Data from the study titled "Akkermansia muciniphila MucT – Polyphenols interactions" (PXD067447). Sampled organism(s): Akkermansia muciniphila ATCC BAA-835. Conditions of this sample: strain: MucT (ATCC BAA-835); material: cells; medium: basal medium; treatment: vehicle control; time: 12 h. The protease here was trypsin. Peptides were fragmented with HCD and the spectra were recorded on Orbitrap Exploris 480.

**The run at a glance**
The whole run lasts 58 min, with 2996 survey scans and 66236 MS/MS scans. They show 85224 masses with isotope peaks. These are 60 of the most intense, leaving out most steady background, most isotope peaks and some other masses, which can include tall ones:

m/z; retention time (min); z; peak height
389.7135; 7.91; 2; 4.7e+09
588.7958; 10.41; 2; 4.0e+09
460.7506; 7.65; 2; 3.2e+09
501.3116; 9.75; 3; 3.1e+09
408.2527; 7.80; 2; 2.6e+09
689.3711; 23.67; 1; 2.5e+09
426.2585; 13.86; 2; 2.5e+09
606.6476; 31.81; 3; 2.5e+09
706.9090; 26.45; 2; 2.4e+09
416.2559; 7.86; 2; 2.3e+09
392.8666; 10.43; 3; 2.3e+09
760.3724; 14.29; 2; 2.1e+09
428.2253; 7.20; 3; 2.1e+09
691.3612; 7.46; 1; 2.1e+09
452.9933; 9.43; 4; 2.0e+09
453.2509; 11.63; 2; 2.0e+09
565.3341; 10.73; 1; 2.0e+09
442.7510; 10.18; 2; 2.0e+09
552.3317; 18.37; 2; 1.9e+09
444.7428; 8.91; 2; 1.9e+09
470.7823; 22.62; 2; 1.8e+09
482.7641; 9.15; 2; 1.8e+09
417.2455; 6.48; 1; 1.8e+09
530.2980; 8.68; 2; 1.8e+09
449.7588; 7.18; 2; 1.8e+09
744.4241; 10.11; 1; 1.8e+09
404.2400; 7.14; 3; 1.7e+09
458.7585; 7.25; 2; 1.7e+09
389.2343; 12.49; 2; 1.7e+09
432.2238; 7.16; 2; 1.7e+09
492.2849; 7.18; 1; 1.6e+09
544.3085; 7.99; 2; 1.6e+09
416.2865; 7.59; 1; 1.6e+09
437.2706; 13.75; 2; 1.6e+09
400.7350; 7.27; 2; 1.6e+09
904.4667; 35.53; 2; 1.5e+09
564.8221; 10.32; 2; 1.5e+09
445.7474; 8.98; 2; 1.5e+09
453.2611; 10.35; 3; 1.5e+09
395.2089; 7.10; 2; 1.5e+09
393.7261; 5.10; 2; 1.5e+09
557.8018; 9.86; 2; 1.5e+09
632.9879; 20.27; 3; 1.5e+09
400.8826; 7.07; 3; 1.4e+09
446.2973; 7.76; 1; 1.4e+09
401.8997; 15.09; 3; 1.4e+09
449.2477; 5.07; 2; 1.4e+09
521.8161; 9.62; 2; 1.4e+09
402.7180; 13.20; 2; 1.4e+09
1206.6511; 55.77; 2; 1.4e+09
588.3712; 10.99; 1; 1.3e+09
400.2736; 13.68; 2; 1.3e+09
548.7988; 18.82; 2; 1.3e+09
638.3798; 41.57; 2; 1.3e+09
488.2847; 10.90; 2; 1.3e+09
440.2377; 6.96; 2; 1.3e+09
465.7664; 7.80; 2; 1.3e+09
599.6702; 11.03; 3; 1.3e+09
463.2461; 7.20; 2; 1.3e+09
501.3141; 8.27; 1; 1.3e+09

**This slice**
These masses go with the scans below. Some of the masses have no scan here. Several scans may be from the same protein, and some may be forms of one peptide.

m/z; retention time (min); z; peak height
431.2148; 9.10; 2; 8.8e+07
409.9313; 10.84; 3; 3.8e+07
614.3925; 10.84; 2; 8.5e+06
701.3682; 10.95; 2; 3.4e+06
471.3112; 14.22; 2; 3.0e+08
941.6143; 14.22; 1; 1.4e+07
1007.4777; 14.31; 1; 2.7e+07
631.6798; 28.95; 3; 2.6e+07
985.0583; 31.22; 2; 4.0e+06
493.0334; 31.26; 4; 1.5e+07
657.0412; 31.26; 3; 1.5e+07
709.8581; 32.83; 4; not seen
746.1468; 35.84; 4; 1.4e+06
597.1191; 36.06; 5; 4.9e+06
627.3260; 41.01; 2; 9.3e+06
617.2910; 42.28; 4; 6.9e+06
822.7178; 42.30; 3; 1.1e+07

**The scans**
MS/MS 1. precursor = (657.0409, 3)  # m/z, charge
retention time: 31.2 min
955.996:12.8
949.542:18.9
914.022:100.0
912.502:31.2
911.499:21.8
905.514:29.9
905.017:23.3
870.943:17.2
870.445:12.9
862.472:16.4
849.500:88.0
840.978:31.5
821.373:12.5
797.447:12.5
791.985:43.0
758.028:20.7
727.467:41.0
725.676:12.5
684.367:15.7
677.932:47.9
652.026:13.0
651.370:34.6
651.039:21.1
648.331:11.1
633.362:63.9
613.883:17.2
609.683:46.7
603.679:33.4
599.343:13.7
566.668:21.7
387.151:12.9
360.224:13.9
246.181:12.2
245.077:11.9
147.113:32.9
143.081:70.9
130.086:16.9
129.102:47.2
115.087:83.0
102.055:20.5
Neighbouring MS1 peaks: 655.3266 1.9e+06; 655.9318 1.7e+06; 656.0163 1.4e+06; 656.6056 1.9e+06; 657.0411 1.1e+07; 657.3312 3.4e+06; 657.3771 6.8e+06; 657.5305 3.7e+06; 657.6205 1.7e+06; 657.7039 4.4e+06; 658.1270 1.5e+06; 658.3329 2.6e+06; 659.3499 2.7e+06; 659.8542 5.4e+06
Peak labels: 147.11 is y1+ +K, 246.18 is y2+ +V, 360.22 is y3+ +N, 613.88 is y10++, 677.93 is y11++ +K, 727.47 is y12++ +V, 791.99 is y13++ +E, 849.50 is y14++ +D, 566.67 is y14+++, 914.02 is y15++ +E, 609.68 is y15+++, 949.54 is y16++ +A, 633.36 is y16+++, 143.08 is b2+ +AA, 387.15 is b4+ +ED, 862.47 is b15++, 129.10 is y1-H2O+, 130.09 is y1-NH3+, 905.02 is y15-H2O++, 905.51 is y15-NH3++, 115.09 is a2+, 651.04 is p-H2O+++, 651.37 is p-NH3+++, 245.08 is internal-ED, 102.06 is imm E
Rank 1: AAEDEVKERINKLLNVK
Confidence: confident
Protein: succinate dehydrogenase (Amuc_0985, B2UQS9)
Further peaks fit a co-eluting peptide: ELREVGINVPPVTFYKYSSSGHWNNTMR/5 at m/z 657.13, with 684.37 is b6+, 797.45 is b7+, 821.37 is y6+, 911.50 is b8+

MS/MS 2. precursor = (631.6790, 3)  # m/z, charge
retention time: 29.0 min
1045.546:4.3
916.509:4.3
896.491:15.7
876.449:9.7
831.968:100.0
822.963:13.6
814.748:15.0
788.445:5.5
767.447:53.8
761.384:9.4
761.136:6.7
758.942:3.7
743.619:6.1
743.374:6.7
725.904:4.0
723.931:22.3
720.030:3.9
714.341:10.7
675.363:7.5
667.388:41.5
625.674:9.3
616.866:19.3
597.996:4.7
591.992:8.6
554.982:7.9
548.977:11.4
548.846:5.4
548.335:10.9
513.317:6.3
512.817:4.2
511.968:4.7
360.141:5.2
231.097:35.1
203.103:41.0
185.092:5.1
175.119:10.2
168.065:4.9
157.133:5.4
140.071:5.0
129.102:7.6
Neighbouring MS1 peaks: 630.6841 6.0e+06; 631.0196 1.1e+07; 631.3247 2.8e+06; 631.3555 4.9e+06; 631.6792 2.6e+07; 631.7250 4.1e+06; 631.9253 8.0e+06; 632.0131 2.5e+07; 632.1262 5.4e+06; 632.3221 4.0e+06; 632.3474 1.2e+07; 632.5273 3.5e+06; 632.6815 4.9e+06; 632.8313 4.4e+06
Peak labels: 175.12 is y1+ +R, 513.32 is y4+ +PQL, 512.82 is y8++, 548.34 is y9++ +A, 616.87 is y10++ +H, 667.39 is y11++ +T, 723.93 is y12++ +L, 767.45 is y13++ +S, 511.97 is y13+++, 831.97 is y14++ +E, 554.98 is y14+++, 896.49 is y15++ +E, 598.00 is y15+++, 231.10 is b2+ +TE, 360.14 is b3+ +E, 822.96 is y14-H2O++, 203.10 is a2+, 625.67 is p-H2O+++
Rank 1: TEESLTHAIERIPQLR
Confidence: confident
Protein: succinate dehydrogenase (Amuc_0985, B2UQS9)
Further peaks fit a co-eluting peptide: AFEQLNMGVVR/2 at m/z 632.33, with 675.36 is y6+, 788.45 is y7+, 916.51 is y8+, 1045.55 is y9+

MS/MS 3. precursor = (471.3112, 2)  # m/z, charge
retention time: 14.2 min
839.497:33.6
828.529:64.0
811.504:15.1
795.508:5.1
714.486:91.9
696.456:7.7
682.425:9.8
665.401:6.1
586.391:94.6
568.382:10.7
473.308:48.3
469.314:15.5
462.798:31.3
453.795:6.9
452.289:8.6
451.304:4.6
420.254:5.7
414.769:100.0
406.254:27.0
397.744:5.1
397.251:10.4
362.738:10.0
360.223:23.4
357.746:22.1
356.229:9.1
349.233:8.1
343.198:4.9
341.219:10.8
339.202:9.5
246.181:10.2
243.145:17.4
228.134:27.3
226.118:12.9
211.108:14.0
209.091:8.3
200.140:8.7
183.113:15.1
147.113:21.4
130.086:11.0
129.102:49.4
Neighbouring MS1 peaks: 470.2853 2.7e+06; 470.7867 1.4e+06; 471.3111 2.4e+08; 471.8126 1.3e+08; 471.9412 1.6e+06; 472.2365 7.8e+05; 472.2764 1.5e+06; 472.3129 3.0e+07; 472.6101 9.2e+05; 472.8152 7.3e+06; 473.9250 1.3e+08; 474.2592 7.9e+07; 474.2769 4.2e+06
Compared with scan 1, the neutral mass is about 1027.49 Da lighter. The peaks in common include that scan's y1+, y2+ and y3+.
Peak labels: 147.11 is y1+ +K, 246.18 is y2+ +V, 360.22 is y3+ +N, 473.31 is y4+ +L, 586.39 is y5+ +L, 714.49 is y6+ +K, 357.75 is y6++, 828.53 is y7+ +N, 414.77 is y7++, 228.13 is b2+ +IN, 356.23 is b3+ +K, 469.31 is b4+ +L, 795.51 is b7+ +LNV, 129.10 is y1-H2O+, 130.09 is y1-NH3+, 343.20 is y3-NH3+, 349.23 is y6-NH3++, 811.50 is y7-NH3+, 406.25 is y7-NH3++, 211.11 is b2-NH3+, 339.20 is b3-NH3+, 451.30 is b4-H2O+, 452.29 is b4-NH3+, 200.14 is a2+, 462.80 is p-NH3++, 243.15 is internal-NK, 341.22 is internal-LLN
Rank 1: INKLLNVK
Confidence: confident
Protein: succinate dehydrogenase (Amuc_0985, B2UQS9)

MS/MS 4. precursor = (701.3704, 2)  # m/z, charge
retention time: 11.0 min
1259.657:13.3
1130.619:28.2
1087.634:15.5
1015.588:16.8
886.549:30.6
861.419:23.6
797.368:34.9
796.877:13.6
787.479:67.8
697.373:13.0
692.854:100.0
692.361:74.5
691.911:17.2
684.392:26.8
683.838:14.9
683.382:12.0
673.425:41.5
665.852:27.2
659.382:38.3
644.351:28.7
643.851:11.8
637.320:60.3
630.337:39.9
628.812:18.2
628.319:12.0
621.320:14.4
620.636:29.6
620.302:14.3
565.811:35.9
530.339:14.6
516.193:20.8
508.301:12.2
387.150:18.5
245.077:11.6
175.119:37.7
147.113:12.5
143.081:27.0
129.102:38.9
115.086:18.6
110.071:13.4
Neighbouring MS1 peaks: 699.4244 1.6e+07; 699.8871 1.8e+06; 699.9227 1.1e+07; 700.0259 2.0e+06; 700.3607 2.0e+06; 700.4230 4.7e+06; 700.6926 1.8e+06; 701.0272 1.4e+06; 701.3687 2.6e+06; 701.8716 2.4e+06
Relative to scan 1, this peptide measures about 567.37 Da lighter. The peaks in common include that scan's b2+, b4+ and y1+. Moved by the same mass, divided by the ion's charge: that scan's y13++ to 508.30 (y8++ here), y14++ to 565.81 (y9++ here), y15++ to 630.34 (y10++ here), y16++ to 665.85 (y11++ here).
Peak labels: 147.11 is y1+ +K, 530.34 is y4+ +RIN, 659.38 is y5+ +E, 787.48 is y6+ +K, 886.55 is y7+ +V, 1015.59 is y8+ +E, 508.30 is y8++, 1130.62 is y9+ +D, 565.81 is y9++, 1259.66 is y10+ +E, 630.34 is y10++, 665.85 is y11++ +A, 143.08 is b2+ +AA, 387.15 is b4+ +ED, 516.19 is b5+ +E, 628.32 is b11++, 129.10 is y1-H2O+, 621.32 is y10-H2O++, 115.09 is a2+, 692.36 is p-H2O++, 692.85 is p-NH3++, 245.08 is internal-ED
Rank 1: AAEDEVKERINK
Confidence: confident
Protein: succinate dehydrogenase (Amuc_0985, B2UQS9)

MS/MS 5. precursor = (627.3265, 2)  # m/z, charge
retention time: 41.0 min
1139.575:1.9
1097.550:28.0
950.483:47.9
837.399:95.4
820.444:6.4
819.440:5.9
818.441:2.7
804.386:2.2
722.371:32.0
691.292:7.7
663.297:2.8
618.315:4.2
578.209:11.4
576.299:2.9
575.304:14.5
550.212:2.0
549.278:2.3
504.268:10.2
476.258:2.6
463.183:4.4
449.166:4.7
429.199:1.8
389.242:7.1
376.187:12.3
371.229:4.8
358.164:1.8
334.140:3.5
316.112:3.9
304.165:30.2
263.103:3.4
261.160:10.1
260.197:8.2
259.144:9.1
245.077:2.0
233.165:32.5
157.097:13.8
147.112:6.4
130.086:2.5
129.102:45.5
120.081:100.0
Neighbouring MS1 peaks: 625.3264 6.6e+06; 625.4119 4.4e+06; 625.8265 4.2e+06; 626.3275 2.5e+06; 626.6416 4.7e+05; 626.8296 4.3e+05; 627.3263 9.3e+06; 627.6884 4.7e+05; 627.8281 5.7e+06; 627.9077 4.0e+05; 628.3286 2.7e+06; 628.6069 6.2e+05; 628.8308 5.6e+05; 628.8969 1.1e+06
Peak labels: 147.11 is y1+ +K, 260.20 is y2+ +I, 389.24 is y3+ +E, 504.27 is y4+ +D, 575.30 is y5+ +A, 722.37 is y6+ +F, 837.40 is y7+ +D, 950.48 is y8+ +L, 1097.55 is y9+ +F, 549.28 is y9++, 157.10 is b2+ +GV, 304.17 is b3+ +F, 130.09 is y1-NH3+, 371.23 is y3-H2O+, 129.10 is a2+, 618.32 is p-H2O++, 233.17 is internal-FL-CO, 245.08 is internal-DE, 261.16 is internal-FL, 263.10 is internal-DF, 316.11 is internal-ADE, 334.14 is internal-DFA, 376.19 is internal-FLD, 429.20 is internal-ADEI, 449.17 is internal-DFAD, 463.18 is internal-FADE, 120.08 is imm F
Rank 1: GVFLDFADEIK
Confidence: confident
Protein: succinate dehydrogenase (Amuc_0985, B2UQS9)

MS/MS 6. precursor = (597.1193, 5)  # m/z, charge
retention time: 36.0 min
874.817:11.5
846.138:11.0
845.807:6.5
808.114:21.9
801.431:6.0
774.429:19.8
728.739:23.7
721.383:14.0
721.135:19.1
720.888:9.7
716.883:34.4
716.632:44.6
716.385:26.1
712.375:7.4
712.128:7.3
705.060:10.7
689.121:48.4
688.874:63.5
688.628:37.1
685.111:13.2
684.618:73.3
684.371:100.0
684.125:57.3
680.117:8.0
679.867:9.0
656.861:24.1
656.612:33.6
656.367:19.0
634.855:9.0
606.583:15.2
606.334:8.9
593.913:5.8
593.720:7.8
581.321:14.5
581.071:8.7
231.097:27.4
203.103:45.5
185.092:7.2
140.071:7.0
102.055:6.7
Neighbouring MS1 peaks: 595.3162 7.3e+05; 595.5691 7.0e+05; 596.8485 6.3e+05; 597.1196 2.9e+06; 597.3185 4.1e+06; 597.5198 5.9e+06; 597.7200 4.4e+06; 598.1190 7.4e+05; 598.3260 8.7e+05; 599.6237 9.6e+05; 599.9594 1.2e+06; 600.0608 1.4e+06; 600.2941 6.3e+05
Peak labels: 688.87 is y10++, 801.43 is y12++ +PQ, 705.06 is y16+++, 728.74 is y17+++ +A, 774.43 is y18+++ +H, 808.11 is y19+++ +T, 845.81 is y20+++ +L, 874.82 is y21+++ +S, 231.10 is b2+ +TE, 679.87 is y10-H2O++, 203.10 is a2+, 102.06 is imm E, 846.14 is y20+++ 13C
Rank 1: TEESLTHAIERIPQLRKEFWENVR
Confidence: fairly confident
Protein: succinate dehydrogenase (Amuc_0985, B2UQS9)

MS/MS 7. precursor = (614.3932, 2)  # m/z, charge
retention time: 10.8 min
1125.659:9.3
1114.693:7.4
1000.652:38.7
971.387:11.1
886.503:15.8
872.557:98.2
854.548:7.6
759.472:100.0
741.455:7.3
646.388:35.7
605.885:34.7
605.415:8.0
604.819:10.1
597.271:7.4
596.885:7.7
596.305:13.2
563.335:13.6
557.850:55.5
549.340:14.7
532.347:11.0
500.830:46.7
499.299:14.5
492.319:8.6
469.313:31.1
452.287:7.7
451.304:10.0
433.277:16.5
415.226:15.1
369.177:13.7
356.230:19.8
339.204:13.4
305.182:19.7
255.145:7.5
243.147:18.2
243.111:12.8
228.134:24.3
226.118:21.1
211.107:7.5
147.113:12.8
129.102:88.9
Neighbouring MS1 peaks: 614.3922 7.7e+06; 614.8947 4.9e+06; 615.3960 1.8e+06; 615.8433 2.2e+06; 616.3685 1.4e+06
Compared with scan 3, this peptide measures about 286.16 Da heavier. The peaks in common include scan 3's b2+, b3+, b4+ and y1+. Shifted by that mass: that scan's y2+ to 532.35 (y5+ here), y3+ to 646.39 (y6+ here), y4+ to 759.47 (y7+ here), y5+ to 872.56 (y8+ here), y6+ to 1000.65 (y9+ here).
Peak labels: 147.11 is y1+ +K, 305.18 is y3+ +GT, 433.28 is y4+ +K, 532.35 is y5+ +V, 646.39 is y6+ +N, 759.47 is y7+ +L, 872.56 is y8+ +L, 1000.65 is y9+ +K, 500.83 is y9++, 1114.69 is y10+ +N, 557.85 is y10++, 228.13 is b2+ +IN, 356.23 is b3+ +K, 469.31 is b4+ +L, 129.10 is y1-H2O+, 741.46 is y7-H2O+, 854.55 is y8-H2O+, 492.32 is y9-NH3++, 549.34 is y10-NH3++, 211.11 is b2-NH3+, 339.20 is b3-NH3+, 451.30 is b4-H2O+, 452.29 is b4-NH3+, 605.89 is p-NH3++, 243.15 is internal-NK
Rank 1: INKLLNVKGTK
Confidence: confident
Protein: succinate dehydrogenase (Amuc_0985, B2UQS9)

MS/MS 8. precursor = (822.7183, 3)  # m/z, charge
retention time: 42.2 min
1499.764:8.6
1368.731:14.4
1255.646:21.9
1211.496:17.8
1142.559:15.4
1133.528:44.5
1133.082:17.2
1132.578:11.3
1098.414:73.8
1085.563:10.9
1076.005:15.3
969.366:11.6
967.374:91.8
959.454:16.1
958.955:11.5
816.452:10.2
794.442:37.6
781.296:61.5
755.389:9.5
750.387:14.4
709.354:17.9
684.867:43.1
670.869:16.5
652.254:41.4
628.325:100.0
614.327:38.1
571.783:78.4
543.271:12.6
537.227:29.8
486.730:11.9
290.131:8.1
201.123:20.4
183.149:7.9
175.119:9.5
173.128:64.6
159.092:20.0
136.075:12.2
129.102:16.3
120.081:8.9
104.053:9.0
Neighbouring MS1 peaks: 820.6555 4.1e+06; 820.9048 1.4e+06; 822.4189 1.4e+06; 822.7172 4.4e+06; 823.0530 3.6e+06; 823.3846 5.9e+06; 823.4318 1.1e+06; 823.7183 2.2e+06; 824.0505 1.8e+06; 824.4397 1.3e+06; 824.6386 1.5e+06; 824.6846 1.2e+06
Peak labels: 175.12 is y1+ +R, 537.23 is y5+, 652.25 is y6+ +D, 781.30 is y7+ +E, 967.37 is y8+ +W, 1098.41 is y9+ +M, 1211.50 is y10+ +I, 958.96 is y16++, 1076.01 is y18++ +SF, 201.12 is b2+ +TV, 486.73 is b8++, 543.27 is b9++ +L, 1142.56 is b10+ +G, 571.78 is b10++, 1255.65 is b11+ +L, 628.33 is b11++, 1368.73 is b12+ +I, 684.87 is b12++, 1499.76 is b13+ +M, 750.39 is b13++, 173.13 is a2+, 104.05 is imm M, 120.08 is imm F, 159.09 is imm W, 959.45 is y16++ 13C
Rank 1: TVDSFHRELGLIMWEDCGMAR
Confidence: confident
Protein: succinate dehydrogenase (Amuc_0985, B2UQS9)

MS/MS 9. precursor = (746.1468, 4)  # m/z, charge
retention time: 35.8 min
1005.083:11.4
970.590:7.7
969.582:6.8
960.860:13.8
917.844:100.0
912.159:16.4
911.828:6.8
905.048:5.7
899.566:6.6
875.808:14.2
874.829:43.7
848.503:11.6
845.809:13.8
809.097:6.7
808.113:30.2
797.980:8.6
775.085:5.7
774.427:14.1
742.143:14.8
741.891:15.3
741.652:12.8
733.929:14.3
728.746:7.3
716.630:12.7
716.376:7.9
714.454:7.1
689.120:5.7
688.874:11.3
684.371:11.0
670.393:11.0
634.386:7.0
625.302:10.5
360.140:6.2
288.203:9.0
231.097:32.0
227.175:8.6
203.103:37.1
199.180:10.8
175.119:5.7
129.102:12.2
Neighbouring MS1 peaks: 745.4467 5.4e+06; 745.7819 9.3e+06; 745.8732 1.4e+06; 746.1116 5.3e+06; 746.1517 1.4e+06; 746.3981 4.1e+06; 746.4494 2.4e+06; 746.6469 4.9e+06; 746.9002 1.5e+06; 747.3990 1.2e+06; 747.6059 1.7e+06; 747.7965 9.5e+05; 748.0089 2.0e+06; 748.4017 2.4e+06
Same neutral mass as scan 6, in a different charge state and at about the same time. Recurring here: scan 6's b2+, y10++, y17+++, y18+++, y19+++, y20+++ and y21+++.
Peak labels: 175.12 is y1+ +R, 688.87 is y10++, 728.75 is y17+++, 774.43 is y18+++ +H, 808.11 is y19+++ +T, 845.81 is y20+++ +L, 874.83 is y21+++ +S, 917.84 is y22+++ +E, 960.86 is y23+++ +E, 231.10 is b2+ +TE, 360.14 is b3+ +E, 625.30 is b11-H2O++, 203.10 is a2+, 741.65 is p-H2O++++, 741.89 is p-NH3++++, 742.14 is p-NH3++++ 13C
Rank 1: TEESLTHAIERIPQLRKEFWENVR
Confidence: fairly confident
Protein: succinate dehydrogenase (Amuc_0985, B2UQS9)

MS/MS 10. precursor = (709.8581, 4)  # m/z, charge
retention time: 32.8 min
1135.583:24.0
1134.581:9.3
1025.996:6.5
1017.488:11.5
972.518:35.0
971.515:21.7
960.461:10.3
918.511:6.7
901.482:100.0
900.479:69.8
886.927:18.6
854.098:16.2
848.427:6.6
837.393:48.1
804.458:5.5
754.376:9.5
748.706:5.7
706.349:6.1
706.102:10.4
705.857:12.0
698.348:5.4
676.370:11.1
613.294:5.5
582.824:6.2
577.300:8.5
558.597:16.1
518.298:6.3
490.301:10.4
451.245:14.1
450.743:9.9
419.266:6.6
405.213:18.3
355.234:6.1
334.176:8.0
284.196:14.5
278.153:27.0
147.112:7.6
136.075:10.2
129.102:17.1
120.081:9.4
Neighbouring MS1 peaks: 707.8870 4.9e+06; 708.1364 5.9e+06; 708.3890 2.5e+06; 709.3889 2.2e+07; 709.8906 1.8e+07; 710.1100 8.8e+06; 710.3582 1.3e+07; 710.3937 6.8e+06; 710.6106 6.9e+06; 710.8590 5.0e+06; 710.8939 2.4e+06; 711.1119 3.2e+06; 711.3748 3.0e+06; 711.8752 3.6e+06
Peak labels: 848.43 is y7+, 405.21 is b3+ +KEF, 837.39 is b15-NH3++, 120.08 is imm F
Rank 1: KEFWENVRVTGTADGINAELEKACR
Confidence: tentative
Protein: succinate dehydrogenase (Amuc_0985, B2UQS9), if the peptide is right
Further peaks fit a co-eluting peptide: LGLYAPETLVEGR/2 at m/z 709.39, with 284.20 is b3+, 518.30 is b5+, 900.48 is y8+, 971.52 is y9+, 1134.58 is y10+

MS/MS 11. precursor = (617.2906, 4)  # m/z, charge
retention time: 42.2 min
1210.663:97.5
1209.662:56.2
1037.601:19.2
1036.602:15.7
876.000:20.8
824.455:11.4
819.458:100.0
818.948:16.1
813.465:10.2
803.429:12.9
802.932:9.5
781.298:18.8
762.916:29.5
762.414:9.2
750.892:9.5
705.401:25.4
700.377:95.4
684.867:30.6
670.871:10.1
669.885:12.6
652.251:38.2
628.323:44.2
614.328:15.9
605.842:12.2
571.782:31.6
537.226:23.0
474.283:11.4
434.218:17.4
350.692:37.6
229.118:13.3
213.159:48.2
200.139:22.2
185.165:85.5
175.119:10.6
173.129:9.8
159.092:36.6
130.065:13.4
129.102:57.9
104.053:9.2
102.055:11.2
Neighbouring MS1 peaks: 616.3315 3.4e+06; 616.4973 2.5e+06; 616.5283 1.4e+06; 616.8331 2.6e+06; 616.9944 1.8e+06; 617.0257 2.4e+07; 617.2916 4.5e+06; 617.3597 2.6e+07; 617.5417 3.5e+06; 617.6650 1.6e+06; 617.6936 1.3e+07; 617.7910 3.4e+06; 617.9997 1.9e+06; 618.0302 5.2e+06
Same neutral mass as scan 8, at another charge and at about the same time. Shared peaks include scan 8's b10++, b11++, b12++, y1+, y5+, y6+ and y7+.
Peak labels: 175.12 is y1+ +R, 434.22 is y4+ +GMA, 537.23 is y5+ +C, 652.25 is y6+ +D, 781.30 is y7+ +E, 571.78 is b10++, 628.32 is b11++ +L, 684.87 is b12++ +I, 173.13 is a2+, 102.06 is imm E, 104.05 is imm M, 159.09 is imm W
Rank 1: TVDSFHRELGLIMWEDCGMAR
Confidence: fairly confident
Protein: succinate dehydrogenase (Amuc_0985, B2UQS9)
Further peaks fit a co-eluting peptide: VLIDAKPEGLLPEWLR/3 at m/z 617.03, with 213.16 is b2+, 474.28 is y3+, 700.38 is y5+, 813.47 is y6+, 1036.60 is b10+, 1209.66 is y10+

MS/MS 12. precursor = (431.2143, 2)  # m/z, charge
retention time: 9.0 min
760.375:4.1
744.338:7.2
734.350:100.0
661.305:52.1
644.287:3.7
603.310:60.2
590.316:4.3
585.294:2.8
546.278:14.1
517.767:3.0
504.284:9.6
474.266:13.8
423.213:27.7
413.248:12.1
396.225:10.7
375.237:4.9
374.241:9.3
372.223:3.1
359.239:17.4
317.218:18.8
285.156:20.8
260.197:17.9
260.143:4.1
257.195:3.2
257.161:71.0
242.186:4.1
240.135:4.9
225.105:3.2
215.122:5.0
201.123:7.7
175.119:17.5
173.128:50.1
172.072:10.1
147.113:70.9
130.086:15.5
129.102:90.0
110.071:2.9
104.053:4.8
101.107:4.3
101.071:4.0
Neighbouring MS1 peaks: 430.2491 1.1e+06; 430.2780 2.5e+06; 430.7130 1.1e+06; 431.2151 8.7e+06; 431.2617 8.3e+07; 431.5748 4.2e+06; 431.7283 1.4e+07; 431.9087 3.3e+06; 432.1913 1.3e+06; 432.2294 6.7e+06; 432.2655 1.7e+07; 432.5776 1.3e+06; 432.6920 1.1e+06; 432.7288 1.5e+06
Peak labels: 175.12 is y1+ +R, 546.28 is y4+ +SFH, 661.31 is y5+ +D, 760.38 is y6+ +V, 201.12 is b2+ +TV, 173.13 is a2+, 110.07 is imm H
Rank 1: TVDSFHR
Confidence: confident
Protein: succinate dehydrogenase (Amuc_0985, B2UQS9)

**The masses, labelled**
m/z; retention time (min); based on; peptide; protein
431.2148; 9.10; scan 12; TVDSFHR; succinate dehydrogenase (B2UQS9)
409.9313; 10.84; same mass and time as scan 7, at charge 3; INKLLNVKGTK; succinate dehydrogenase (B2UQS9)
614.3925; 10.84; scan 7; INKLLNVKGTK; succinate dehydrogenase (B2UQS9)
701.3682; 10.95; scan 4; AAEDEVKERINK; succinate dehydrogenase (B2UQS9)
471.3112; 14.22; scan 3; INKLLNVK; succinate dehydrogenase (B2UQS9)
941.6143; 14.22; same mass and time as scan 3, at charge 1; INKLLNVK; succinate dehydrogenase (B2UQS9)
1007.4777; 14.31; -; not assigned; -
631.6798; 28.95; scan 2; TEESLTHAIERIPQLR; succinate dehydrogenase (B2UQS9)
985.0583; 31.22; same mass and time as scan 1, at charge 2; AAEDEVKERINKLLNVK; succinate dehydrogenase (B2UQS9)
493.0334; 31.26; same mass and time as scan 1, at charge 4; AAEDEVKERINKLLNVK; succinate dehydrogenase (B2UQS9)
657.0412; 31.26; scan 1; AAEDEVKERINKLLNVK; succinate dehydrogenase (B2UQS9)
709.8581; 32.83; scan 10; KEFWENVRVTGTADGINAELEKACR (uncertain); succinate dehydrogenase (B2UQS9), if the peptide is right
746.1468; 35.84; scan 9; TEESLTHAIERIPQLRKEFWENVR; succinate dehydrogenase (B2UQS9)
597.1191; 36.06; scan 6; TEESLTHAIERIPQLRKEFWENVR; succinate dehydrogenase (B2UQS9)
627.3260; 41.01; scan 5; GVFLDFADEIK; succinate dehydrogenase (B2UQS9)
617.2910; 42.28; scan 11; TVDSFHRELGLIMWEDCGMAR; succinate dehydrogenase (B2UQS9)
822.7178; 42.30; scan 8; TVDSFHRELGLIMWEDCGMAR; succinate dehydrogenase (B2UQS9)

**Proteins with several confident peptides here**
- Scans 1, 2, 3, 4, 5, 6, 7, 8, 9, 11 and 12: 9 peptides of succinate dehydrogenase (Amuc_0985, B2UQS9). These scans cover residues 368-378 and 492-556 of its 652 residues. Scan 10 may belong here too.